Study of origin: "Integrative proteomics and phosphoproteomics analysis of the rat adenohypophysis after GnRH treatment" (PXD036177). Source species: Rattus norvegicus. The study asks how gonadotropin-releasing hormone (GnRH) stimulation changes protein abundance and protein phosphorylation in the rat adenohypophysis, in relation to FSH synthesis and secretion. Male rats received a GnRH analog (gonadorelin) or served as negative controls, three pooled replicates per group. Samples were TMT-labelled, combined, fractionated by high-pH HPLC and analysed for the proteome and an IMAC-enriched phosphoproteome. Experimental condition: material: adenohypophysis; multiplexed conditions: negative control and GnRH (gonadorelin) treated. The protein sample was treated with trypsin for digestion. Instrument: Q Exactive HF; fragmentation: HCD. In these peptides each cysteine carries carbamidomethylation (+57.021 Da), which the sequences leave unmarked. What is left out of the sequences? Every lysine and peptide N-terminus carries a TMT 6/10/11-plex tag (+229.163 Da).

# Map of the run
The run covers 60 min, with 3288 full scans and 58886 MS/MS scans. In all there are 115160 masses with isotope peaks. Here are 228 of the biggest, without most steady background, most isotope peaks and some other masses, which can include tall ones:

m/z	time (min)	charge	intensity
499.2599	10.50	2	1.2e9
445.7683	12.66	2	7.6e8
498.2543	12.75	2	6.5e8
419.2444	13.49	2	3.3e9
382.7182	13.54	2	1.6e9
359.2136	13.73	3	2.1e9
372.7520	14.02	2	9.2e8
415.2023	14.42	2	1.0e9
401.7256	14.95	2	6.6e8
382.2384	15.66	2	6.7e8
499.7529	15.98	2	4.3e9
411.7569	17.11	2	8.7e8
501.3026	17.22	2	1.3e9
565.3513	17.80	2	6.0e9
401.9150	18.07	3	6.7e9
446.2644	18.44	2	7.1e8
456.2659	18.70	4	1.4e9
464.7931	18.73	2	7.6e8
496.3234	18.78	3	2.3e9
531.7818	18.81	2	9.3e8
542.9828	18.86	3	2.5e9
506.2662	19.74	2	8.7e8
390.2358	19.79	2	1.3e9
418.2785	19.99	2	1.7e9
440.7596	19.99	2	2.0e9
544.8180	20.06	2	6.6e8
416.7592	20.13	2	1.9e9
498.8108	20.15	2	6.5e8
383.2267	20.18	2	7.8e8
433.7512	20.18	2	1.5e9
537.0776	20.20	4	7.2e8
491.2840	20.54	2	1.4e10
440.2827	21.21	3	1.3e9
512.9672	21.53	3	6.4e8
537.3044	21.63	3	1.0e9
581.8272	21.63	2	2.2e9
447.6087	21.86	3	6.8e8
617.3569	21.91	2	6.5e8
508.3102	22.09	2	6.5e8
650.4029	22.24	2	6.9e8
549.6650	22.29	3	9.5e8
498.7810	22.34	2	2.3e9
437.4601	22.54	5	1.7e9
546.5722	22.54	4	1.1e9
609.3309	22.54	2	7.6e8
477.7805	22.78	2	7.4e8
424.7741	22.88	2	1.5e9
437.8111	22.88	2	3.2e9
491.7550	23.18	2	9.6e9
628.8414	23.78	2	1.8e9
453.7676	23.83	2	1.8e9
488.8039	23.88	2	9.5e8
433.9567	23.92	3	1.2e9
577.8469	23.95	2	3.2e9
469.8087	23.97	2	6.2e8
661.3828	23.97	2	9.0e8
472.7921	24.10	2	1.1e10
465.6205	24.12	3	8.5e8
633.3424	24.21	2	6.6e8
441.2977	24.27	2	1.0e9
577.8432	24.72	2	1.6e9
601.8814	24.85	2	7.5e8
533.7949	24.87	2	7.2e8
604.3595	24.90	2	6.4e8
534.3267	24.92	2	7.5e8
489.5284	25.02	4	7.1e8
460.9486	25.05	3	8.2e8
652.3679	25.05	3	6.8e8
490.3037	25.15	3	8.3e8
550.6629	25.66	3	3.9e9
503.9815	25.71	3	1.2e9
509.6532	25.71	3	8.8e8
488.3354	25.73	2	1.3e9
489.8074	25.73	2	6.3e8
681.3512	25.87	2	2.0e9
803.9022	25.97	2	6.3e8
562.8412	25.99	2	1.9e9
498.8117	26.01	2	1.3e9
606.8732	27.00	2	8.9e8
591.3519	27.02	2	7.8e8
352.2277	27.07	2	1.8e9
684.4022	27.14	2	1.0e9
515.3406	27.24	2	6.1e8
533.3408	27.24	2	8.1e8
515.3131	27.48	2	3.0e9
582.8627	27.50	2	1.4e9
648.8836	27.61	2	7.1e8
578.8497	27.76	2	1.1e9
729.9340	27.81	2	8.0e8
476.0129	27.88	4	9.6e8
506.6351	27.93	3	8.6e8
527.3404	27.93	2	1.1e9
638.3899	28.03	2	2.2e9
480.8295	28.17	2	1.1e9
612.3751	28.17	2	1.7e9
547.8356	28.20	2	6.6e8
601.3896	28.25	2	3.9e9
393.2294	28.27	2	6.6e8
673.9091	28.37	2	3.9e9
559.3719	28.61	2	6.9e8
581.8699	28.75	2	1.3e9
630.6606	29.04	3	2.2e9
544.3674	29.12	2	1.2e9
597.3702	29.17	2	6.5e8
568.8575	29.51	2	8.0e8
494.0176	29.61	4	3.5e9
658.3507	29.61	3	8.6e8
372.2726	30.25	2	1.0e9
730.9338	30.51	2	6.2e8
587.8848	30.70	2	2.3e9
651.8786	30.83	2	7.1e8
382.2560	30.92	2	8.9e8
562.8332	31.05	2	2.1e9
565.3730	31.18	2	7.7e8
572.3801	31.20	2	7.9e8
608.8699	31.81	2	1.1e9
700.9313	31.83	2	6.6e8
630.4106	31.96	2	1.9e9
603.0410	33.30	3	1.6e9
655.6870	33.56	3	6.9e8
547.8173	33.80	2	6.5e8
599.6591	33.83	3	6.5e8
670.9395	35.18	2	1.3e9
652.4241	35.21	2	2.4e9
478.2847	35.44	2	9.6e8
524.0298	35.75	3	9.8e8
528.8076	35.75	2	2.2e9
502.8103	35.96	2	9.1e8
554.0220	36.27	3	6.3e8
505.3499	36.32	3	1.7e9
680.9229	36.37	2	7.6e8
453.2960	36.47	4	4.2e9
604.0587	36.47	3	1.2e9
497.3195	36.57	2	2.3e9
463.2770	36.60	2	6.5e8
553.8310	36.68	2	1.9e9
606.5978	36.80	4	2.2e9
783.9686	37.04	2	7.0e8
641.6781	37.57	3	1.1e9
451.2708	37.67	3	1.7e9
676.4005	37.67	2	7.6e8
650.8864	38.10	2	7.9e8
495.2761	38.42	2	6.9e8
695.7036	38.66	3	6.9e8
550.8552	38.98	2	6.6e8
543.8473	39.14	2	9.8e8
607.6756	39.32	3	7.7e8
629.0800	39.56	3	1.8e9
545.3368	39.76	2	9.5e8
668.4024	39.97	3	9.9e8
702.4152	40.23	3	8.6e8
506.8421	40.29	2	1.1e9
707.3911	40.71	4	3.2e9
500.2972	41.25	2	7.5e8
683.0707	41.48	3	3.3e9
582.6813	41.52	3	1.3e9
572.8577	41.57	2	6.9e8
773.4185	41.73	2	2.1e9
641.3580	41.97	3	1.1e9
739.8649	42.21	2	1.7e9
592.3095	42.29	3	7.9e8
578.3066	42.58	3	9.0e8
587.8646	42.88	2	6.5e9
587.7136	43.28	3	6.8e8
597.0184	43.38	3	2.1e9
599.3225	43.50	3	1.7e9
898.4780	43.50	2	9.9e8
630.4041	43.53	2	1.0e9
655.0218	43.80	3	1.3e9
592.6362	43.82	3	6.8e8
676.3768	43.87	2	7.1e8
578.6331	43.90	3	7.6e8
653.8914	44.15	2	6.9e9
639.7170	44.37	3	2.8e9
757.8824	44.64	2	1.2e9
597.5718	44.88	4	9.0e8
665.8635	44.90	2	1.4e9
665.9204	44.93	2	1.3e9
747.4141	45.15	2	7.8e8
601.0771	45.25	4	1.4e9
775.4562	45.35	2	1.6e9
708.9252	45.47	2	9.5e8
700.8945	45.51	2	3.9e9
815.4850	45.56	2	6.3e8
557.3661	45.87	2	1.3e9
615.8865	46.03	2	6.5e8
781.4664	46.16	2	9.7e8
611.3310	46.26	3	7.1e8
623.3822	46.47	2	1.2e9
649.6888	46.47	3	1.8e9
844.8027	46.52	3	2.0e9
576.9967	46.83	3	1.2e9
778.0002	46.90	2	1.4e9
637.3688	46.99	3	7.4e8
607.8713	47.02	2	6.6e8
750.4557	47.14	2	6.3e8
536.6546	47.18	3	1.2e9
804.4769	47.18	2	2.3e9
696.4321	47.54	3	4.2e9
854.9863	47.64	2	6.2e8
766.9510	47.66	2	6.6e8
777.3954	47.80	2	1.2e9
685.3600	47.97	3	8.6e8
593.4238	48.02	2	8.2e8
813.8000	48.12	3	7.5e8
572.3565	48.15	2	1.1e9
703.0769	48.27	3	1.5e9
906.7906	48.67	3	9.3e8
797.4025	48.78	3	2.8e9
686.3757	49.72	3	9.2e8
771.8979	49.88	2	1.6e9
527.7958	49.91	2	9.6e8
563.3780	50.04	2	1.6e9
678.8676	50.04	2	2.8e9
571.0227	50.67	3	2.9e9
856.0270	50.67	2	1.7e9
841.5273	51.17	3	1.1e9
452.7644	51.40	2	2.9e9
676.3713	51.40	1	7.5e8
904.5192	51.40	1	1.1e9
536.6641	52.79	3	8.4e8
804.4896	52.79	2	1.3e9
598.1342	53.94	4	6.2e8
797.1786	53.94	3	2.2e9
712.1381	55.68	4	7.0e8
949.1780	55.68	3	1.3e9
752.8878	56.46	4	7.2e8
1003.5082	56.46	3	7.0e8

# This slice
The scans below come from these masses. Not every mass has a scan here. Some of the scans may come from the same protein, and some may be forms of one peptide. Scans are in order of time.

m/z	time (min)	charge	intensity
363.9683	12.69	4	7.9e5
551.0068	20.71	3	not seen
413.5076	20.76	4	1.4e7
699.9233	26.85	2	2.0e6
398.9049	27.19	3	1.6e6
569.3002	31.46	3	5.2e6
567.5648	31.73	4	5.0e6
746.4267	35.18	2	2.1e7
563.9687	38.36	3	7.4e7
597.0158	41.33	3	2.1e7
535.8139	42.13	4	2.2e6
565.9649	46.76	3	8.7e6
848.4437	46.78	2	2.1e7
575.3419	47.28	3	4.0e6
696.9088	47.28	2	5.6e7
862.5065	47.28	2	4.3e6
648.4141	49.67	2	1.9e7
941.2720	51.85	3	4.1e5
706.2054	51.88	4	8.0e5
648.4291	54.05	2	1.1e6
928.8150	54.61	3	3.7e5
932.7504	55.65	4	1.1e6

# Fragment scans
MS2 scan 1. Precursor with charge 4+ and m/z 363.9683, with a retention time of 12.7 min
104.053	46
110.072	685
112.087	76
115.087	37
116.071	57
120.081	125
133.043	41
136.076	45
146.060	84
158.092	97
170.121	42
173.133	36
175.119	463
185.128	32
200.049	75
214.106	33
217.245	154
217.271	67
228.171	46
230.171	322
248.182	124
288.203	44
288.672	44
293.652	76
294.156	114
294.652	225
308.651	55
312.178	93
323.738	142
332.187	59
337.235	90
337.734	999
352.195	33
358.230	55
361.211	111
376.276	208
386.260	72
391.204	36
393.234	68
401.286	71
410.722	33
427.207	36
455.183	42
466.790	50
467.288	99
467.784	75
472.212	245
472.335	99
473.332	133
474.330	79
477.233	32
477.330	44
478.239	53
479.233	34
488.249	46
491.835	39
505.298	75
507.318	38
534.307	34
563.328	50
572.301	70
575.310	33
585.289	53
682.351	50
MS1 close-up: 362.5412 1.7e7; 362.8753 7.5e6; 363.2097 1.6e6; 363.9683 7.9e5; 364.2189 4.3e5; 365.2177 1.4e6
Peptide call: SKPPLCHR (prob. 99%)
Peak annotations:
104.053	46	?
110.072	685	imm. H
112.087	76	imm. R-NH3
115.087	37	?
116.071	57	?
120.081	125	?
133.043	41	imm. C(cam)
136.076	45	?
146.060	84	?
158.092	97	y1-NH3
170.121	42	?
173.133	36	?
175.119	463	y1
185.128	32	?
200.049	75	?
214.106	33	?
217.245	154	?
217.271	67	?
228.171	46	?
230.171	322	intact tag
248.182	124	?
288.203	44	?
288.672	44	?
293.652	76	?
294.156	114	?
294.652	225	?
308.651	55	?
312.178	93	y2
323.738	142	?
332.187	59	?
337.235	90	?
337.734	999	b2^2
352.195	33	?
358.230	55	?
361.211	111	?
376.276	208	?
386.260	72	b3^2
391.204	36	?
393.234	68	?
401.286	71	?
410.722	33	?
427.207	36	?
455.183	42	y3-NH3
466.790	50	?
467.288	99	?
467.784	75	?
472.212	245	y3
472.335	99	?
473.332	133	?
474.330	79	?
477.233	32	?
477.330	44	?
478.239	53	?
479.233	34	?
488.249	46	?
491.835	39	?
505.298	75	?
507.318	38	?
534.307	34	?
563.328	50	?
572.301	70	?
575.310	33	?
585.289	53	y4
682.351	50	y5

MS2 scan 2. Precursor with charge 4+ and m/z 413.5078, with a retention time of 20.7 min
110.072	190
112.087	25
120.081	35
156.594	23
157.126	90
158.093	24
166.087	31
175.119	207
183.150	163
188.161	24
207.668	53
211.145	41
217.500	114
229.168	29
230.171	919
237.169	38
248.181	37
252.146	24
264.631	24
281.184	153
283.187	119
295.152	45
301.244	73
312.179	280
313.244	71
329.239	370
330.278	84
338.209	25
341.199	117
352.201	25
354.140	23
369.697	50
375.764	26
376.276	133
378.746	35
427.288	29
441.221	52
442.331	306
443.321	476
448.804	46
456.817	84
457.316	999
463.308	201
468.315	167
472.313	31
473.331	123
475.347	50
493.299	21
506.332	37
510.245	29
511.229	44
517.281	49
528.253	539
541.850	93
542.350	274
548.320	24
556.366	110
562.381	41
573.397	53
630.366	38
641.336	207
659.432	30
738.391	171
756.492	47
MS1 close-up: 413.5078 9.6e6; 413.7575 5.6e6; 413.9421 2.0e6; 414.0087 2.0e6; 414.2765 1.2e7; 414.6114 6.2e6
Peptide call: VINKPISEHR (prob. 99%)
Peak annotations:
110.072	190	imm. H
112.087	25	imm. R-NH3
120.081	35	?
156.594	23	y2^2
157.126	90	?
158.093	24	y1-NH3
166.087	31	?
175.119	207	y1
183.150	163	internal PI-CO
188.161	24	?
207.668	53	?
211.145	41	internal PI
217.500	114	?
229.168	29	?
230.171	919	intact tag
237.169	38	?
248.181	37	?
252.146	24	?
264.631	24	y4^2
281.184	153	?
283.187	119	?
295.152	45	y2-NH3
301.244	73	a1
312.179	280	y2
313.244	71	?
329.239	370	b1
330.278	84	?
338.209	25	?
341.199	117	?
352.201	25	?
354.140	23	internal SEH
369.697	50	y6^2
375.764	26	?
376.276	133	?
378.746	35	?
427.288	29	?
441.221	52	y3
442.331	306	?
443.321	476	?
448.804	46	b4-NH3^2
456.817	84	?
457.316	999	b4^2
463.308	201	?
468.315	167	?
472.313	31	?
473.331	123	?
475.347	50	?
493.299	21	?
506.332	37	?
510.245	29	y4-H2O
511.229	44	y4-NH3
517.281	49	?
528.253	539	y4
541.850	93	?
542.350	274	?
548.320	24	?
556.366	110	b3
562.381	41	b6^2
573.397	53	?
630.366	38	?
641.336	207	y5
659.432	30	?
738.391	171	y6
756.492	47	?

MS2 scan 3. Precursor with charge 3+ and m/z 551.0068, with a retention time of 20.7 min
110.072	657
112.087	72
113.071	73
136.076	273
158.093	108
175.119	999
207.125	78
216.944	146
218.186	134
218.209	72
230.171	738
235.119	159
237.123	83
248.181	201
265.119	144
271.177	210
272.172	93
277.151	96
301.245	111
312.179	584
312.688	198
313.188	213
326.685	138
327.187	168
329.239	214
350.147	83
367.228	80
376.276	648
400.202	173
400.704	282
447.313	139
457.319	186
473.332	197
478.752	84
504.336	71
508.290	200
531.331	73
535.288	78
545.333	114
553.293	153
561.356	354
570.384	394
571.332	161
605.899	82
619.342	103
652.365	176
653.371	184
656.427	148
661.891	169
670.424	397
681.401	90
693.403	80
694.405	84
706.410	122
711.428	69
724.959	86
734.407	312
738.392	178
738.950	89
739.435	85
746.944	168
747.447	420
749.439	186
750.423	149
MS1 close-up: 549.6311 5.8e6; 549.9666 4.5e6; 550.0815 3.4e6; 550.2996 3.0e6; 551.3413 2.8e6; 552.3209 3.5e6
Same neutral mass as scan 2, in a different charge state and at about the same time. Recurring here: scan 2's b1, b4^2, y1, y2 and y6.
Peptide call: VINKPISEHR (prob. 98%)
Peak annotations:
110.072	657	imm. H
112.087	72	imm. R-NH3
113.071	73	?
136.076	273	?
158.093	108	y1-NH3
175.119	999	y1
207.125	78	?
216.944	146	?
218.186	134	?
218.209	72	?
230.171	738	intact tag
235.119	159	?
237.123	83	?
248.181	201	?
265.119	144	?
271.177	210	?
272.172	93	?
277.151	96	?
301.245	111	a1
312.179	584	y2
312.688	198	?
313.188	213	?
326.685	138	?
327.187	168	?
329.239	214	b1
350.147	83	?
367.228	80	?
376.276	648	?
400.202	173	?
400.704	282	?
447.313	139	?
457.319	186	b4^2
473.332	197	?
478.752	84	?
504.336	71	?
508.290	200	?
531.331	73	?
535.288	78	?
545.333	114	precursor-NH3^3
553.293	153	?
561.356	354	?
570.384	394	?
571.332	161	?
605.899	82	b7^2
619.342	103	?
652.365	176	?
653.371	184	y9-NH3^2
656.427	148	?
661.891	169	y9^2
670.424	397	b8^2
681.401	90	?
693.403	80	?
694.405	84	?
706.410	122	?
711.428	69	?
724.959	86	?
734.407	312	?
738.392	178	y6
738.950	89	b9^2
739.435	85	?
746.944	168	?
747.447	420	?
749.439	186	?
750.423	149	?

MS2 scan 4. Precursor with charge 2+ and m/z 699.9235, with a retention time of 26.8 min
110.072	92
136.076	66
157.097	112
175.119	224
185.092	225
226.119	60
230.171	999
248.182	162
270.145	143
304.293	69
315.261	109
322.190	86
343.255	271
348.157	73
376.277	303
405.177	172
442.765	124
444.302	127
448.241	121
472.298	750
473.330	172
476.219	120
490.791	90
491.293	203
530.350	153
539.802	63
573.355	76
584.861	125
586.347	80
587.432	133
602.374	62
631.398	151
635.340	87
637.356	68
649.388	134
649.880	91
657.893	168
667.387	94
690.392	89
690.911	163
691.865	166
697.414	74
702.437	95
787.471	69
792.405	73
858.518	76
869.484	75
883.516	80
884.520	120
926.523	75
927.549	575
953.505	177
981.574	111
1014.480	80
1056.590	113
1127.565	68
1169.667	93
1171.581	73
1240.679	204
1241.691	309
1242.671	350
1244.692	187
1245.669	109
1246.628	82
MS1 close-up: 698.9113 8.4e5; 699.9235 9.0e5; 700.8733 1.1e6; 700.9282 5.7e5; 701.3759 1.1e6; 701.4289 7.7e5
Peptide call: LEPGAATGPK (prob. 99%)
Peak annotations:
110.072	92	?
136.076	66	?
157.097	112	?
175.119	224	?
185.092	225	?
226.119	60	internal PGA
230.171	999	intact tag
248.182	162	?
270.145	143	?
304.293	69	?
315.261	109	a1
322.190	86	?
343.255	271	b1
348.157	73	?
376.277	303	y1
405.177	172	?
442.765	124	?
444.302	127	a2
448.241	121	?
472.298	750	b2
473.330	172	y2
476.219	120	?
490.791	90	?
491.293	203	?
530.350	153	y3
539.802	63	?
573.355	76	?
584.861	125	?
586.347	80	?
587.432	133	?
602.374	62	?
631.398	151	y4
635.340	87	?
637.356	68	?
649.388	134	?
649.880	91	?
657.893	168	?
667.387	94	?
690.392	89	?
690.911	163	precursor-H2O^2
691.865	166	?
697.414	74	b5
702.437	95	y5
787.471	69	?
792.405	73	?
858.518	76	?
869.484	75	?
883.516	80	?
884.520	120	?
926.523	75	b8
927.549	575	y8
953.505	177	?
981.574	111	?
1014.480	80	?
1056.590	113	y9
1127.565	68	?
1169.667	93	?
1171.581	73	?
1240.679	204	?
1241.691	309	?
1242.671	350	?
1244.692	187	?
1245.669	109	?
1246.628	82	?

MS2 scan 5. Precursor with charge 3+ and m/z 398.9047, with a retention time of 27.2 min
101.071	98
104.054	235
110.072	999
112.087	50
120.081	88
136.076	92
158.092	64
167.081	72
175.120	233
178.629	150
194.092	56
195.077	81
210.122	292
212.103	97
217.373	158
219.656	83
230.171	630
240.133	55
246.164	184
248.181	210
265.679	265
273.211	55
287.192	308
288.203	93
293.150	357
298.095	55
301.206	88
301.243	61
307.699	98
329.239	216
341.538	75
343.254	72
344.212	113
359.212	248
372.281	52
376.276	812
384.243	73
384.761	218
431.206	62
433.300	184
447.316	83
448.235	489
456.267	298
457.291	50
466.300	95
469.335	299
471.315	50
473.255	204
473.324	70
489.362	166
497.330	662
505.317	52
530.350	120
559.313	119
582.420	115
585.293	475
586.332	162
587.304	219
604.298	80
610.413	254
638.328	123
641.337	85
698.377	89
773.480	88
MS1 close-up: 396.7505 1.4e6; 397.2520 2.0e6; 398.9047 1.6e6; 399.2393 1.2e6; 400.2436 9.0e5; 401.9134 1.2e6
Peptide call: GPLLHCLR (prob. 99%)
Peak annotations:
101.071	98	?
104.054	235	?
110.072	999	imm. H
112.087	50	imm. R-NH3
120.081	88	?
136.076	92	?
158.092	64	y1-NH3
167.081	72	?
175.120	233	y1
178.629	150	?
194.092	56	?
195.077	81	?
210.122	292	?
212.103	97	?
217.373	158	?
219.656	83	?
230.171	630	intact tag
240.133	55	?
246.164	184	?
248.181	210	?
265.679	265	?
273.211	55	?
287.192	308	b1
288.203	93	y2
293.150	357	y4^2
298.095	55	?
301.206	88	?
301.243	61	?
307.699	98	?
329.239	216	?
341.538	75	?
343.254	72	?
344.212	113	?
359.212	248	?
372.281	52	?
376.276	812	?
384.243	73	b2
384.761	218	?
431.206	62	y3-NH3
433.300	184	?
447.316	83	?
448.235	489	y3
456.267	298	?
457.291	50	?
466.300	95	?
469.335	299	a3
471.315	50	?
473.255	204	?
473.324	70	?
489.362	166	?
497.330	662	b3
505.317	52	?
530.350	120	?
559.313	119	?
582.420	115	a4
585.293	475	y4
586.332	162	?
587.304	219	?
604.298	80	?
610.413	254	b4
638.328	123	?
641.337	85	?
698.377	89	y5
773.480	88	?

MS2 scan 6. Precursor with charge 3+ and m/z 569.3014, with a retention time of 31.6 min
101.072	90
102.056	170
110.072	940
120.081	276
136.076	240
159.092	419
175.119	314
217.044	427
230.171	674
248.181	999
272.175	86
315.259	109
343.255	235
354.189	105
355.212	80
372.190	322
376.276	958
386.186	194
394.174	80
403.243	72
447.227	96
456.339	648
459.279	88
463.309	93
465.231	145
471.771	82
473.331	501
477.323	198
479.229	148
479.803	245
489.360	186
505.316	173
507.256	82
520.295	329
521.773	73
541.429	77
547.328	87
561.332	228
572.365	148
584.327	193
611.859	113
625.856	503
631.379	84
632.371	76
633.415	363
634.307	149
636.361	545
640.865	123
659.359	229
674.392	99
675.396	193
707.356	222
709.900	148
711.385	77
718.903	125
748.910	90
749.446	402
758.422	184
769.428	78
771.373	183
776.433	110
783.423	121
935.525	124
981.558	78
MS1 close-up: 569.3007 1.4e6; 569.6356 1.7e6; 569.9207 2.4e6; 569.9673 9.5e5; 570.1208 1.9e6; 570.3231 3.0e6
Peptide call: EM[+15.9949]QHWIMEK (prob. 99%)
Peak annotations:
101.072	90	imm. Q
102.056	170	imm. E
110.072	940	imm. H
120.081	276	?
136.076	240	?
159.092	419	imm. W
175.119	314	?
217.044	427	?
230.171	674	intact tag
248.181	999	?
272.175	86	?
315.259	109	?
343.255	235	?
354.189	105	?
355.212	80	?
372.190	322	?
376.276	958	y1
386.186	194	b4^2
394.174	80	?
403.243	72	?
447.227	96	?
456.339	648	?
459.279	88	?
463.309	93	?
465.231	145	?
471.771	82	?
473.331	501	?
477.323	198	?
479.229	148	b5^2
479.803	245	?
489.360	186	?
505.316	173	y2
507.256	82	?
520.295	329	?
521.773	73	?
541.429	77	?
547.328	87	?
561.332	228	?
572.365	148	?
584.327	193	?
611.859	113	?
625.856	503	?
631.379	84	?
632.371	76	?
633.415	363	?
634.307	149	b3
636.361	545	y3
640.865	123	?
659.359	229	?
674.392	99	?
675.396	193	?
707.356	222	?
709.900	148	?
711.385	77	?
718.903	125	?
748.910	90	?
749.446	402	y4
758.422	184	?
769.428	78	?
771.373	183	b4
776.433	110	?
783.423	121	?
935.525	124	y5
981.558	78	?

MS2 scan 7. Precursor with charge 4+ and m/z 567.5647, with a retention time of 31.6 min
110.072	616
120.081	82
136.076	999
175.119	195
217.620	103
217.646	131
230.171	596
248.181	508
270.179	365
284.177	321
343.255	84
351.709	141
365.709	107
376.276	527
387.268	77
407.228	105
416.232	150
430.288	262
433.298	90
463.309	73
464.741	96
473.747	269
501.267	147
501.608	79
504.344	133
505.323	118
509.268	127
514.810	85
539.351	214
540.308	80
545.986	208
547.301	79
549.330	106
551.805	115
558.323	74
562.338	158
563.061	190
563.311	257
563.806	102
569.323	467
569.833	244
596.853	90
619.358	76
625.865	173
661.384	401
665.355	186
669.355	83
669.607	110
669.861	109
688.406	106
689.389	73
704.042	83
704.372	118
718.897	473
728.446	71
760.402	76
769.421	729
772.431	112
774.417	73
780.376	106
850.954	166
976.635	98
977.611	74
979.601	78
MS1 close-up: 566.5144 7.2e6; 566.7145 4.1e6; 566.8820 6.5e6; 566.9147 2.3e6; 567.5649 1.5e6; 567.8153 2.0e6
Peptide call: LSHYTDAIKDCEK (prob. 99%)
Peak annotations:
110.072	616	imm. H
120.081	82	?
136.076	999	imm. Y
175.119	195	?
217.620	103	?
217.646	131	?
230.171	596	intact tag
248.181	508	?
270.179	365	?
284.177	321	b3^2
343.255	84	b1
351.709	141	?
365.709	107	b4^2
376.276	527	y1
387.268	77	?
407.228	105	b5-H2O^2
416.232	150	b5^2
430.288	262	b2
433.298	90	?
463.309	73	?
464.741	96	b6-H2O^2
473.747	269	b6^2
501.267	147	?
501.608	79	?
504.344	133	?
505.323	118	y2
509.268	127	b7^2
514.810	85	?
539.351	214	a3
540.308	80	?
545.986	208	?
547.301	79	?
549.330	106	?
551.805	115	?
558.323	74	?
562.338	158	?
563.061	190	precursor-H2O^4
563.311	257	precursor-NH3^4
563.806	102	?
569.323	467	y5^2
569.833	244	?
596.853	90	?
619.358	76	?
625.865	173	y6^2
661.384	401	y7^2
665.355	186	y3
669.355	83	?
669.607	110	?
669.861	109	?
688.406	106	?
689.389	73	?
704.042	83	?
704.372	118	?
718.897	473	y8^2
728.446	71	?
760.402	76	?
769.421	729	y9^2
772.431	112	?
774.417	73	?
780.376	106	y4
850.954	166	y10^2
976.635	98	?
977.611	74	?
979.601	78	?

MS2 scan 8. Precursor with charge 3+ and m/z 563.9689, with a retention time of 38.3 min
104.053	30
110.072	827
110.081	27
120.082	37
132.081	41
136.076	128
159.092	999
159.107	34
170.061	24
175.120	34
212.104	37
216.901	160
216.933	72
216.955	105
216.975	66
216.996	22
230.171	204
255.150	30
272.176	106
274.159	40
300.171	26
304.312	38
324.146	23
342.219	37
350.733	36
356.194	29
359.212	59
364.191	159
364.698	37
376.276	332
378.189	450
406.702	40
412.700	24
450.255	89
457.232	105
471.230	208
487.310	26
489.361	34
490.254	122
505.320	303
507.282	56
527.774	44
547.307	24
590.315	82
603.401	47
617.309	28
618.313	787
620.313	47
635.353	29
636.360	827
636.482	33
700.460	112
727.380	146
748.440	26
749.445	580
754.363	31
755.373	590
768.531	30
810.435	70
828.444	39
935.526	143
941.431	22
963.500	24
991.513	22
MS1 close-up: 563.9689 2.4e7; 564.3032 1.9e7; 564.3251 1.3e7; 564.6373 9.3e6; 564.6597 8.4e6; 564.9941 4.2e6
Compared with scan 6, the neutral mass is about 16.00 Da lighter. The peaks in common include scan 6's y1, y2, y3, y4 and y5. Shifted by that mass, divided by the ion's charge: that scan's b3 to 618.313, b4 to 755.373, b4^2 to 378.189, b5^2 to 471.230.
Peptide call: EMQHWIMEK (prob. 99%)
Peak annotations:
104.053	30	imm. M
110.072	827	imm. H
110.081	27	?
120.082	37	?
132.081	41	?
136.076	128	?
159.092	999	imm. W
159.107	34	?
170.061	24	?
175.120	34	?
212.104	37	?
216.901	160	?
216.933	72	?
216.955	105	?
216.975	66	?
216.996	22	?
230.171	204	intact tag
255.150	30	?
272.176	106	internal WI-CO
274.159	40	?
300.171	26	internal WI
304.312	38	?
324.146	23	internal HW
342.219	37	?
350.733	36	?
356.194	29	?
359.212	59	b1
364.191	159	?
364.698	37	?
376.276	332	y1
378.189	450	b4^2
406.702	40	?
412.700	24	?
450.255	89	?
457.232	105	?
471.230	208	b5^2
487.310	26	y2-H2O
489.361	34	?
490.254	122	b2
505.320	303	y2
507.282	56	?
527.774	44	b6^2
547.307	24	?
590.315	82	a3
603.401	47	?
617.309	28	?
618.313	787	b3
620.313	47	?
635.353	29	?
636.360	827	y3
636.482	33	?
700.460	112	?
727.380	146	a4
748.440	26	?
749.445	580	y4
754.363	31	?
755.373	590	b4
768.531	30	?
810.435	70	?
828.444	39	?
935.526	143	y5
941.431	22	?
963.500	24	?
991.513	22	?
Likely interfering peptide: YGPPPSYPNLK (3+, m/z 564.33): 450.255 is b2; 489.361 is y2; 547.307 is b3; 603.401 is y3; 700.460 is y4; 828.444 is b6; 991.513 is b7

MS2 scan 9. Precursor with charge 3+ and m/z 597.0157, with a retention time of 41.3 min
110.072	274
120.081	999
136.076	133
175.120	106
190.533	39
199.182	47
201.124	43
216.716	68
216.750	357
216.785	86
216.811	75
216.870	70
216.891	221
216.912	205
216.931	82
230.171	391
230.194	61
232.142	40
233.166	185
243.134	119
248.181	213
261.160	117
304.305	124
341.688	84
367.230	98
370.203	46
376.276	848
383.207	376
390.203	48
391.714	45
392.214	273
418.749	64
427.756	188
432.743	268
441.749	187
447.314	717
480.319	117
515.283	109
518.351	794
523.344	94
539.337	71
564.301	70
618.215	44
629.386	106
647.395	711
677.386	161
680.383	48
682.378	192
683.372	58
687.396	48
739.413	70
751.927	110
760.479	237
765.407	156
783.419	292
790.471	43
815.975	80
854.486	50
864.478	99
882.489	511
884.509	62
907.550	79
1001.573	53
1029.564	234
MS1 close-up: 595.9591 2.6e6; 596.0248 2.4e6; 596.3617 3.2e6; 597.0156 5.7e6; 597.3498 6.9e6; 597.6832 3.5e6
Peptide call: HISDTVFLEAAK (prob. 99%)
Peak annotations:
110.072	274	imm. H
120.081	999	imm. F
136.076	133	?
175.120	106	?
190.533	39	?
199.182	47	?
201.124	43	internal IS
216.716	68	?
216.750	357	?
216.785	86	?
216.811	75	?
216.870	70	?
216.891	221	?
216.912	205	?
216.931	82	?
230.171	391	intact tag
230.194	61	?
232.142	40	?
233.166	185	internal FL-CO
243.134	119	internal LE
248.181	213	?
261.160	117	internal FL
304.305	124	?
341.688	84	b4^2
367.230	98	b1
370.203	46	?
376.276	848	y1
383.207	376	b5-H2O^2
390.203	48	internal FLE
391.714	45	?
392.214	273	b5^2
418.749	64	?
427.756	188	?
432.743	268	b6-H2O^2
441.749	187	b6^2
447.314	717	y2
480.319	117	b2
515.283	109	b7^2
518.351	794	y3
523.344	94	?
539.337	71	?
564.301	70	?
618.215	44	?
629.386	106	y4-H2O
647.395	711	y4
677.386	161	?
680.383	48	?
682.378	192	b4
683.372	58	?
687.396	48	?
739.413	70	?
751.927	110	?
760.479	237	y5
765.407	156	b5-H2O
783.419	292	b5
790.471	43	?
815.975	80	?
854.486	50	?
864.478	99	b6-H2O
882.489	511	b6
884.509	62	?
907.550	79	y6
1001.573	53	?
1029.564	234	b7

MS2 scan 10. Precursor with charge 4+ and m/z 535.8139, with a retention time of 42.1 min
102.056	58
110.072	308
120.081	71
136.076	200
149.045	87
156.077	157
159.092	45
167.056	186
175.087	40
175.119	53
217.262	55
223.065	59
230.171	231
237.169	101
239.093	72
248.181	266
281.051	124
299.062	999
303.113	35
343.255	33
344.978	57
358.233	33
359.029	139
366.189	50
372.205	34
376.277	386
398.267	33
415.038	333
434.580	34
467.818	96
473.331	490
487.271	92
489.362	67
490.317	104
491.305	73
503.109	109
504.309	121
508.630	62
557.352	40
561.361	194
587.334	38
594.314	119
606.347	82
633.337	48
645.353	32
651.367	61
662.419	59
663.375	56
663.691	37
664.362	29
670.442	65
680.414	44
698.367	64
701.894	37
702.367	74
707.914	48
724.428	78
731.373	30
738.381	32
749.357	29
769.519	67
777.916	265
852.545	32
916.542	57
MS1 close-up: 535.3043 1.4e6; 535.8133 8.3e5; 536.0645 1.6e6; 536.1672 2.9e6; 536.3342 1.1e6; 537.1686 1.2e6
Peptide call: FLAYEDKNDIPK (prob. 99%)
Peak annotations:
102.056	58	imm. E
110.072	308	?
120.081	71	imm. F
136.076	200	imm. Y
149.045	87	?
156.077	157	?
159.092	45	?
167.056	186	?
175.087	40	?
175.119	53	?
217.262	55	?
223.065	59	?
230.171	231	intact tag
237.169	101	y2^2
239.093	72	?
248.181	266	?
281.051	124	?
299.062	999	?
303.113	35	?
343.255	33	?
344.978	57	?
358.233	33	?
359.029	139	?
366.189	50	?
372.205	34	?
376.277	386	y1
398.267	33	?
415.038	333	?
434.580	34	?
467.818	96	?
473.331	490	y2
487.271	92	?
489.362	67	?
490.317	104	?
491.305	73	?
503.109	109	?
504.309	121	?
508.630	62	?
557.352	40	?
561.361	194	b3
587.334	38	internal DKN
594.314	119	?
606.347	82	?
633.337	48	?
645.353	32	?
651.367	61	?
662.419	59	?
663.375	56	b7^2
663.691	37	?
664.362	29	?
670.442	65	?
680.414	44	?
698.367	64	?
701.894	37	?
702.367	74	internal DKND
707.914	48	?
724.428	78	b4
731.373	30	?
738.381	32	?
749.357	29	?
769.519	67	?
777.916	265	b9^2
852.545	32	?
916.542	57	?

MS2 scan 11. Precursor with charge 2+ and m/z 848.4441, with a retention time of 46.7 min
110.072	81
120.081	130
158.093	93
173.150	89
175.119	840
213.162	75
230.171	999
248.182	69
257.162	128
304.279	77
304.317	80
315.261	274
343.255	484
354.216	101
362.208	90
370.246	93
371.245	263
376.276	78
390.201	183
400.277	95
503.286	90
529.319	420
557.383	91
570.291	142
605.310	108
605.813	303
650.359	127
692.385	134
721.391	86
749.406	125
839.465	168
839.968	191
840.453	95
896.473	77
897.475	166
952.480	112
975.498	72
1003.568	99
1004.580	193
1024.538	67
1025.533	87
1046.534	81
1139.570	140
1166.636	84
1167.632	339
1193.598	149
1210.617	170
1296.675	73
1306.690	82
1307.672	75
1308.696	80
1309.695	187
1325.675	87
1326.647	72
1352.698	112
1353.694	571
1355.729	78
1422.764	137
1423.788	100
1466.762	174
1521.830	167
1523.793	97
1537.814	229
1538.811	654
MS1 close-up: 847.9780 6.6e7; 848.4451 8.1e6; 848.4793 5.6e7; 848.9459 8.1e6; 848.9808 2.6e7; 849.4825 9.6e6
Peptide call: CLFASGSPFEPVR (prob. 99%)
Peak annotations:
110.072	81	?
120.081	130	imm. F
158.093	93	y1-NH3
173.150	89	?
175.119	840	y1
213.162	75	?
230.171	999	intact tag
248.182	69	?
257.162	128	y2-NH3
304.279	77	?
304.317	80	?
315.261	274	?
343.255	484	?
354.216	101	y3-NH3
362.208	90	a1
370.246	93	?
371.245	263	y3
376.276	78	?
390.201	183	b1
400.277	95	?
503.286	90	b2
529.319	420	?
557.383	91	?
570.291	142	internal PFEPV
605.310	108	?
605.813	303	?
650.359	127	b3
692.385	134	?
721.391	86	b4
749.406	125	?
839.465	168	?
839.968	191	?
840.453	95	?
896.473	77	?
897.475	166	?
952.480	112	b7
975.498	72	y9
1003.568	99	?
1004.580	193	?
1024.538	67	?
1025.533	87	?
1046.534	81	y10
1139.570	140	?
1166.636	84	?
1167.632	339	?
1193.598	149	y11
1210.617	170	?
1296.675	73	?
1306.690	82	y12
1307.672	75	?
1308.696	80	?
1309.695	187	?
1325.675	87	?
1326.647	72	?
1352.698	112	?
1353.694	571	?
1355.729	78	?
1422.764	137	?
1423.788	100	?
1466.762	174	?
1521.830	167	?
1523.793	97	?
1537.814	229	?
1538.811	654	?

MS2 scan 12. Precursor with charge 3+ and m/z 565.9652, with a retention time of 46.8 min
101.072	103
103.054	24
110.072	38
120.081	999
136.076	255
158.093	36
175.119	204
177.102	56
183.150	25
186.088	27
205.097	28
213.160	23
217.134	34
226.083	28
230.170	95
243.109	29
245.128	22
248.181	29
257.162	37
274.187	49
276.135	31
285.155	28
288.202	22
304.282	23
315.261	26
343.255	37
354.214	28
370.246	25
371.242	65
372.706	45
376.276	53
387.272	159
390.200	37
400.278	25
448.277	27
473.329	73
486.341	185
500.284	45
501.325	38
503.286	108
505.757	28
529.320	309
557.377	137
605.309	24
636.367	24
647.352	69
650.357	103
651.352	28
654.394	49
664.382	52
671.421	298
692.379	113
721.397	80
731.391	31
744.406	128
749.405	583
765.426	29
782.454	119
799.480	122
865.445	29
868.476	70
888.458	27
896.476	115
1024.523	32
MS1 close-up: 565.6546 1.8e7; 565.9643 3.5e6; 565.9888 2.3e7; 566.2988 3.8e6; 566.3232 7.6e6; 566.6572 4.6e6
The same neutral mass as scan 11, at another charge and at about the same time. The peaks in common include scan 11's b1, b2, b3, b4, y1 and y3.
Peptide call: CLFASGSPFEPVR (prob. 99%)
Peak annotations:
101.072	103	?
103.054	24	?
110.072	38	?
120.081	999	imm. F
136.076	255	?
158.093	36	y1-NH3
175.119	204	y1
177.102	56	?
183.150	25	?
186.088	27	?
205.097	28	?
213.160	23	?
217.134	34	?
226.083	28	?
230.170	95	intact tag
243.109	29	?
245.128	22	?
248.181	29	?
257.162	37	y2-NH3
274.187	49	y2
276.135	31	?
285.155	28	?
288.202	22	?
304.282	23	?
315.261	26	?
343.255	37	?
354.214	28	y3-NH3
370.246	25	?
371.242	65	y3
372.706	45	y6^2
376.276	53	?
387.272	159	?
390.200	37	b1
400.278	25	?
448.277	27	?
473.329	73	?
486.341	185	?
500.284	45	y4
501.325	38	?
503.286	108	b2
505.757	28	?
529.320	309	?
557.377	137	?
605.309	24	?
636.367	24	?
647.352	69	y5
650.357	103	b3
651.352	28	?
654.394	49	?
664.382	52	?
671.421	298	?
692.379	113	?
721.397	80	b4
731.391	31	?
744.406	128	y6
749.405	583	?
765.426	29	?
782.454	119	?
799.480	122	?
865.445	29	b6
868.476	70	?
888.458	27	y8
896.476	115	?
1024.523	32	?
Likely interfering peptide: LGEYGFQNAVLVR (3+, m/z 565.66): 387.272 is y3; 400.278 is b2; 486.341 is y4; 529.320 is b3; 557.377 is y5; 671.421 is y6; 692.379 is b4; 749.405 is b5; 799.480 is y7; 896.476 is b6

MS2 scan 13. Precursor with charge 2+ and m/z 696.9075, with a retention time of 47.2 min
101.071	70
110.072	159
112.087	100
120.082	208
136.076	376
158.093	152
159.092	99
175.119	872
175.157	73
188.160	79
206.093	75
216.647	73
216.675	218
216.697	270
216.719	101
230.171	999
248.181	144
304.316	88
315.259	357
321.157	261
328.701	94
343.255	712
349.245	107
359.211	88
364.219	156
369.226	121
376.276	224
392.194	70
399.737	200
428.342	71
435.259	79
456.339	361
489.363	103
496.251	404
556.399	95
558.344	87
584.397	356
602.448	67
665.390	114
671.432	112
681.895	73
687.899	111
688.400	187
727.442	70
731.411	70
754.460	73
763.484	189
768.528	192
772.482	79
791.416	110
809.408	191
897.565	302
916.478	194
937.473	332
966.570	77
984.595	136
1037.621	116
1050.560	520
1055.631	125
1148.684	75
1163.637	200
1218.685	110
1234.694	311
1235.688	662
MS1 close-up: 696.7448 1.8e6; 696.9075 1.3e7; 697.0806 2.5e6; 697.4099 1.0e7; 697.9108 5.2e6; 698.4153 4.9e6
Peptide call: unidentified

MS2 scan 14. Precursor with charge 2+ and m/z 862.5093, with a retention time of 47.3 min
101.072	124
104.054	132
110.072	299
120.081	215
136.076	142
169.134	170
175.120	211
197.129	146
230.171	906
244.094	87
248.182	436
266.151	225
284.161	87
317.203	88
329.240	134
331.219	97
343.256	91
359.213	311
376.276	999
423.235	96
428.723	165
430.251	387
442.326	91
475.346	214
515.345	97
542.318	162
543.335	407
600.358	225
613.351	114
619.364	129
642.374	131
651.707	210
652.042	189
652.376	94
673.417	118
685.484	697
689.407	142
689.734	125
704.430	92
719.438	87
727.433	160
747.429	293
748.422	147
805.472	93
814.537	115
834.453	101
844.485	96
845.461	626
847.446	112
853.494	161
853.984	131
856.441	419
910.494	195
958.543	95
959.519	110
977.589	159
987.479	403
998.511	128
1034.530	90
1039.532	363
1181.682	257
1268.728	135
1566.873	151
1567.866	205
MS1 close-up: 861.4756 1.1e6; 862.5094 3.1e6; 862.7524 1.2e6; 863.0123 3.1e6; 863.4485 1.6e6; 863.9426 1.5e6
Peptide call: EAIGFYEPIVK (prob. 99%)
Peak annotations:
101.072	124	?
104.054	132	?
110.072	299	?
120.081	215	imm. F
136.076	142	imm. Y
169.134	170	?
175.120	211	?
197.129	146	?
230.171	906	intact tag
244.094	87	?
248.182	436	?
266.151	225	?
284.161	87	?
317.203	88	?
329.240	134	?
331.219	97	a1
343.256	91	?
359.213	311	b1
376.276	999	y1
423.235	96	?
428.723	165	?
430.251	387	b2
442.326	91	?
475.346	214	y2
515.345	97	a3
542.318	162	?
543.335	407	b3
600.358	225	b4
613.351	114	?
619.364	129	?
642.374	131	?
651.707	210	?
652.042	189	?
652.376	94	?
673.417	118	?
685.484	697	y4
689.407	142	?
689.734	125	?
704.430	92	?
719.438	87	?
727.433	160	?
747.429	293	b5
748.422	147	?
805.472	93	?
814.537	115	?
834.453	101	?
844.485	96	?
845.461	626	?
847.446	112	?
853.494	161	precursor-H2O^2
853.984	131	?
856.441	419	?
910.494	195	b6
958.543	95	?
959.519	110	?
977.589	159	y6
987.479	403	?
998.511	128	?
1034.530	90	?
1039.532	363	b7
1181.682	257	y8
1268.728	135	?
1566.873	151	?
1567.866	205	?

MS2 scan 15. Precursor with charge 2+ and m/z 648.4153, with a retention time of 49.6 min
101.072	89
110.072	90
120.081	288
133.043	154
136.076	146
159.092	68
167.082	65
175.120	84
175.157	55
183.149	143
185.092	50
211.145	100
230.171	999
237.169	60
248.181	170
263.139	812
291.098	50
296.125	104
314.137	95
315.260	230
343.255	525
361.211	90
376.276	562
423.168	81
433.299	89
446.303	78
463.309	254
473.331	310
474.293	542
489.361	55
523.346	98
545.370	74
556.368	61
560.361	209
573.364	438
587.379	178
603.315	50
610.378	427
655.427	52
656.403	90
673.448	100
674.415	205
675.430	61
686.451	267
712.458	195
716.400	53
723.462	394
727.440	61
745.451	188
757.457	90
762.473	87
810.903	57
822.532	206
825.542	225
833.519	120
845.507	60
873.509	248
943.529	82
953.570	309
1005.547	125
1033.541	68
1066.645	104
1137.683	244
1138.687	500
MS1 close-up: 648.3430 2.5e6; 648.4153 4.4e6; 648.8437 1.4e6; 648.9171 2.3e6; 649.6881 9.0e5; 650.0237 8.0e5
Peptide call: LMVIFSK (prob. 99%)
Peak annotations:
101.072	89	?
110.072	90	?
120.081	288	imm. F
133.043	154	?
136.076	146	?
159.092	68	?
167.082	65	?
175.120	84	?
175.157	55	?
183.149	143	?
185.092	50	?
211.145	100	?
230.171	999	intact tag
237.169	60	?
248.181	170	?
263.139	812	?
291.098	50	?
296.125	104	?
314.137	95	?
315.260	230	a1
343.255	525	b1
361.211	90	?
376.276	562	y1
423.168	81	?
433.299	89	?
446.303	78	a2
463.309	254	y2
473.331	310	?
474.293	542	b2
489.361	55	?
523.346	98	?
545.370	74	a3
556.368	61	?
560.361	209	?
573.364	438	b3
587.379	178	?
603.315	50	?
610.378	427	y3
655.427	52	?
656.403	90	?
673.448	100	?
674.415	205	?
675.430	61	?
686.451	267	b4
712.458	195	?
716.400	53	?
723.462	394	y4
727.440	61	?
745.451	188	?
757.457	90	?
762.473	87	?
810.903	57	?
822.532	206	y5
825.542	225	?
833.519	120	b5
845.507	60	?
873.509	248	?
943.529	82	?
953.570	309	y6
1005.547	125	?
1033.541	68	?
1066.645	104	?
1137.683	244	?
1138.687	500	?

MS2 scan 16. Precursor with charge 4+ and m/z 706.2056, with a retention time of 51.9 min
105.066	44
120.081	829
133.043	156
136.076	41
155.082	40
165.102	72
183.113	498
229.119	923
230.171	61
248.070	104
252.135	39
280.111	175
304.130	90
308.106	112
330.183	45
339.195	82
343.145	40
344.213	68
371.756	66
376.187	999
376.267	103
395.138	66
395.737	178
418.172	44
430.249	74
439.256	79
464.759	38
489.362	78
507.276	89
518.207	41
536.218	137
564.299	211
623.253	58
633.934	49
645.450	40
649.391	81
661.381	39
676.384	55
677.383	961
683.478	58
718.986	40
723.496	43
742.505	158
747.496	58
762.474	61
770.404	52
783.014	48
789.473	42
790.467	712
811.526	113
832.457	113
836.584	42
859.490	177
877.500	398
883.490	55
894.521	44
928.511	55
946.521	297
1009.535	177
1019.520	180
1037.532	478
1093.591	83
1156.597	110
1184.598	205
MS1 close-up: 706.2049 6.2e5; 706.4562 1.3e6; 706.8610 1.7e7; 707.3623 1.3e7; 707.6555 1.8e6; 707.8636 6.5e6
Peptide call: LKPSVIIGVAGAGPLFTPGVIK (prob. 90%)
Peak annotations:
105.066	44	?
120.081	829	imm. F
133.043	156	?
136.076	41	?
155.082	40	?
165.102	72	?
183.113	498	?
229.119	923	?
230.171	61	intact tag
248.070	104	?
252.135	39	?
280.111	175	?
304.130	90	?
308.106	112	?
330.183	45	?
339.195	82	?
343.145	40	?
344.213	68	?
371.756	66	y5^2
376.187	999	?
376.267	103	?
395.138	66	?
395.737	178	?
418.172	44	?
430.249	74	?
439.256	79	?
464.759	38	?
489.362	78	y2
507.276	89	?
518.207	41	?
536.218	137	?
564.299	211	?
623.253	58	?
633.934	49	b8^2
645.450	40	y4
649.391	81	?
661.381	39	?
676.384	55	?
677.383	961	?
683.478	58	?
718.986	40	b10^2
723.496	43	?
742.505	158	y5
747.496	58	b11^2
762.474	61	?
770.404	52	?
783.014	48	b12^2
789.473	42	?
790.467	712	?
811.526	113	b13^2
832.457	113	?
836.584	42	?
859.490	177	?
877.500	398	?
883.490	55	?
894.521	44	?
928.511	55	?
946.521	297	?
1009.535	177	?
1019.520	180	?
1037.532	478	?
1093.591	83	?
1156.597	110	?
1184.598	205	?

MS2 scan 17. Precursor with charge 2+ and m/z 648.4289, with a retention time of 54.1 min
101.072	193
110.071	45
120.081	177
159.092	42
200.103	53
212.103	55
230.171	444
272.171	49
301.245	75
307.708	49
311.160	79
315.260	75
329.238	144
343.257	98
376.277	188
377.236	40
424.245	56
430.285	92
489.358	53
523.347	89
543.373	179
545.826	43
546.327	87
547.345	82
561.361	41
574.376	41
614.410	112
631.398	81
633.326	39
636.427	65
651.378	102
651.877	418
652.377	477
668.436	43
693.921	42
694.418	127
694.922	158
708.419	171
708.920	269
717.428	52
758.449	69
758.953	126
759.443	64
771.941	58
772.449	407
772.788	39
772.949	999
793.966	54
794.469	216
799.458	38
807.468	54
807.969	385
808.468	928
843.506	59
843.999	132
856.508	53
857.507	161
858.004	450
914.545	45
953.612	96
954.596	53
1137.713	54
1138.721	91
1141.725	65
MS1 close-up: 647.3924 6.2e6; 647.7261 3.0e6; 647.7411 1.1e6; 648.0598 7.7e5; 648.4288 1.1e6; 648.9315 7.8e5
Peptide call: IGFLLFK (prob. 45%) or IGFILFK (prob. 45%)
The sequence fits with Ile and with Leu.
Peak annotations for the leading candidate:
101.072	193	?
110.071	45	?
120.081	177	imm. F
159.092	42	?
200.103	53	?
212.103	55	?
230.171	444	intact tag
272.171	49	?
301.245	75	?
307.708	49	?
311.160	79	?
315.260	75	a1
329.238	144	?
343.257	98	b1
376.277	188	y1
377.236	40	?
424.245	56	?
430.285	92	?
489.358	53	?
523.347	89	y2
543.373	179	?
545.826	43	?
546.327	87	?
547.345	82	b3
561.361	41	?
574.376	41	?
614.410	112	?
631.398	81	?
633.326	39	?
636.427	65	y3
651.378	102	?
651.877	418	?
652.377	477	?
668.436	43	?
693.921	42	?
694.418	127	?
694.922	158	?
708.419	171	?
708.920	269	?
717.428	52	?
758.449	69	?
758.953	126	?
759.443	64	?
771.941	58	?
772.449	407	?
772.788	39	?
772.949	999	?
793.966	54	?
794.469	216	?
799.458	38	?
807.468	54	?
807.969	385	?
808.468	928	?
843.506	59	?
843.999	132	?
856.508	53	?
857.507	161	?
858.004	450	?
914.545	45	?
953.612	96	y6
954.596	53	?
1137.713	54	?
1138.721	91	?
1141.725	65	?

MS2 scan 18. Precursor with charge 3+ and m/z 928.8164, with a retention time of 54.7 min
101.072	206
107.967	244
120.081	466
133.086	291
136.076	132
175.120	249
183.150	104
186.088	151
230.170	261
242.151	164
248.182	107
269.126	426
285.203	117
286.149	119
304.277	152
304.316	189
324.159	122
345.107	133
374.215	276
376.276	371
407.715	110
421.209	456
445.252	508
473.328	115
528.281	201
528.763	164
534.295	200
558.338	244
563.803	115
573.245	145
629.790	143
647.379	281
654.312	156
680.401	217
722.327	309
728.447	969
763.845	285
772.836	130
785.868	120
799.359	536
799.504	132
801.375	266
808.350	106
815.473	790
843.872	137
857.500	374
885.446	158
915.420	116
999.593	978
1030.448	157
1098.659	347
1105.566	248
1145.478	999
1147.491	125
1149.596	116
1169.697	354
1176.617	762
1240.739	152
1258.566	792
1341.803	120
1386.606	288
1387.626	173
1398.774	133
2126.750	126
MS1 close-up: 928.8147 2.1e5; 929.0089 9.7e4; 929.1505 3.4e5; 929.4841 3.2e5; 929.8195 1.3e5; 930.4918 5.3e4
Peptide call: YCTFNDDIQGTAAVALSGLLAAQR (prob. 99%)
Peak annotations:
101.072	206	imm. Q
107.967	244	?
120.081	466	imm. F
133.086	291	?
136.076	132	imm. Y
175.120	249	y1
183.150	104	?
186.088	151	internal QG
230.170	261	intact tag
242.151	164	internal IQ
248.182	107	?
269.126	426	?
285.203	117	?
286.149	119	y2-NH3
304.277	152	?
304.316	189	?
324.159	122	?
345.107	133	internal NDD
374.215	276	y3
376.276	371	?
407.715	110	?
421.209	456	?
445.252	508	y4
473.328	115	?
528.281	201	?
528.763	164	?
534.295	200	?
558.338	244	y5
563.803	115	?
573.245	145	?
629.790	143	?
647.379	281	?
654.312	156	b3
680.401	217	?
722.327	309	?
728.447	969	y7
763.845	285	?
772.836	130	?
785.868	120	?
799.359	536	?
799.504	132	?
801.375	266	b4
808.350	106	?
815.473	790	y8
843.872	137	?
857.500	374	?
885.446	158	?
915.420	116	b5
999.593	978	y10
1030.448	157	b6
1098.659	347	y11
1105.566	248	?
1145.478	999	b7
1147.491	125	?
1149.596	116	?
1169.697	354	y12
1176.617	762	?
1240.739	152	y13
1258.566	792	b8
1341.803	120	y14
1386.606	288	b9
1387.626	173	?
1398.774	133	?
2126.750	126	?

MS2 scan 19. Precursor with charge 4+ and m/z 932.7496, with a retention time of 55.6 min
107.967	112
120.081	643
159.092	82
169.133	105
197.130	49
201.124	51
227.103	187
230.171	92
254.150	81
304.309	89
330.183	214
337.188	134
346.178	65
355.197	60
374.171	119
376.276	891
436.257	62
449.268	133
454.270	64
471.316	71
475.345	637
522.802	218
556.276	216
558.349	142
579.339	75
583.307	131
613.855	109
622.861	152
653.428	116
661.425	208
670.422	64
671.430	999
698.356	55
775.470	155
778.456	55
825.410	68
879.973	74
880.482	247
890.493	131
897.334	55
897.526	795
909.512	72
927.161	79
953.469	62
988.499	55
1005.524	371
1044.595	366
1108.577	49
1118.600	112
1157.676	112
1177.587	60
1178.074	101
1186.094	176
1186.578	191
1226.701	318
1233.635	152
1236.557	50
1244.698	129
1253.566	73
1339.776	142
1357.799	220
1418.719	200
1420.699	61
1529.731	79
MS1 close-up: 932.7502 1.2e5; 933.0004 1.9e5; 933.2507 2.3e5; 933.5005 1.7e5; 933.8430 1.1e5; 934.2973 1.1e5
Peptide call: QLSLPEFISLPVGTVENQQGQDIDDNWVK (prob. 99%)
Peak annotations:
107.967	112	?
120.081	643	imm. F
159.092	82	imm. W
169.133	105	internal PV-CO
197.130	49	internal PV
201.124	51	internal LS
227.103	187	internal PE
230.171	92	intact tag
254.150	81	internal PVG
304.309	89	?
330.183	214	?
337.188	134	?
346.178	65	?
355.197	60	internal PVGT
374.171	119	internal PEF
376.276	891	y1
436.257	62	?
449.268	133	?
454.270	64	internal PVGTV
471.316	71	b2
475.345	637	y2
522.802	218	?
556.276	216	?
558.349	142	b3
579.339	75	?
583.307	131	internal PVGTVE
613.855	109	?
622.861	152	?
653.428	116	b4-H2O
661.425	208	y3
670.422	64	?
671.430	999	b4
698.356	55	?
775.470	155	y4
778.456	55	?
825.410	68	?
879.973	74	?
880.482	247	?
890.493	131	y5
897.334	55	?
897.526	795	b6
909.512	72	?
927.161	79	?
953.469	62	?
988.499	55	y6-NH3
1005.524	371	y6
1044.595	366	b7
1108.577	49	?
1118.600	112	y7
1157.676	112	b8
1177.587	60	y19-NH3^2
1178.074	101	?
1186.094	176	y19^2
1186.578	191	?
1226.701	318	b9-H2O
1233.635	152	y8
1236.557	50	?
1244.698	129	b9
1253.566	73	?
1339.776	142	b10-H2O
1357.799	220	b10
1418.719	200	y10
1420.699	61	?
1529.731	79	y11-NH3

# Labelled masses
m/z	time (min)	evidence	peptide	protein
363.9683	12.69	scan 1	SKPPLCHR	Grk3
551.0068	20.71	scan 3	VINKPISEHR	Me2
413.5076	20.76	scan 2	VINKPISEHR	Me2
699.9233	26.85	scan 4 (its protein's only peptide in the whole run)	LEPGAATGPK	Pitpnm2 (rests on one peptide)
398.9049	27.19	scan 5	GPLLHCLR	Slc27a3
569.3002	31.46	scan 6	EM[+15.9949]QHWIMEK	Sdf4
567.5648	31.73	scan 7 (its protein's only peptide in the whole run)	LSHYTDAIKDCEK	Sgtb (rests on one peptide)
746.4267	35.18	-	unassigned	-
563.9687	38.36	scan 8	EMQHWIMEK	Sdf4
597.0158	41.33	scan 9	HISDTVFLEAAK	Me2
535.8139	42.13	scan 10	FLAYEDKNDIPK	Glo1
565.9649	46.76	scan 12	CLFASGSPFEPVR	Me2
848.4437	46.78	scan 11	CLFASGSPFEPVR	Me2
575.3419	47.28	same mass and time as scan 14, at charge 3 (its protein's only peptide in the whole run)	EAIGFYEPIVK	Ift70b (or a close relative) (rests on one peptide)
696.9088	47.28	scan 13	unassigned	-
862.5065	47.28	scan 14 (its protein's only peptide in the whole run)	EAIGFYEPIVK	Ift70b (or a close relative) (rests on one peptide)
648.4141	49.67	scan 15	LMVIFSK	Sdf4
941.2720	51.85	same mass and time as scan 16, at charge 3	LKPSVIIGVAGAGPLFTPGVIK	Me2
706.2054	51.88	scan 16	LKPSVIIGVAGAGPLFTPGVIK	Me2
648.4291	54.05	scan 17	IGFLLFK (I or L uncertain)	Grk3
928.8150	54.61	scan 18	YCTFNDDIQGTAAVALSGLLAAQR	Me2
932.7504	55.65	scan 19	QLSLPEFISLPVGTVENQQGQDIDDNWVK	Sdf4

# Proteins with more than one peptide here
- Scans 1 and 17: 2 peptides of G protein-coupled receptor kinase 3 (Grk3, P26819). These scans cover residues 63-69 and 676-683 of its 688 residues.
- Scans 2, 3, 9, 11, 12, 16 and 18: 5 peptides of Malic enzyme (Me2, A0A0G2K502). These scans cover residues 287-320, 398-419, 455-467 and 499-510 of its 598 residues.
- Scans 6, 8, 15 and 19: 3 peptides of 45 kDa calcium-binding protein (Sdf4, Q91ZS3). These scans cover residues 102-108, 121-129 and 251-279 of its 361 residues.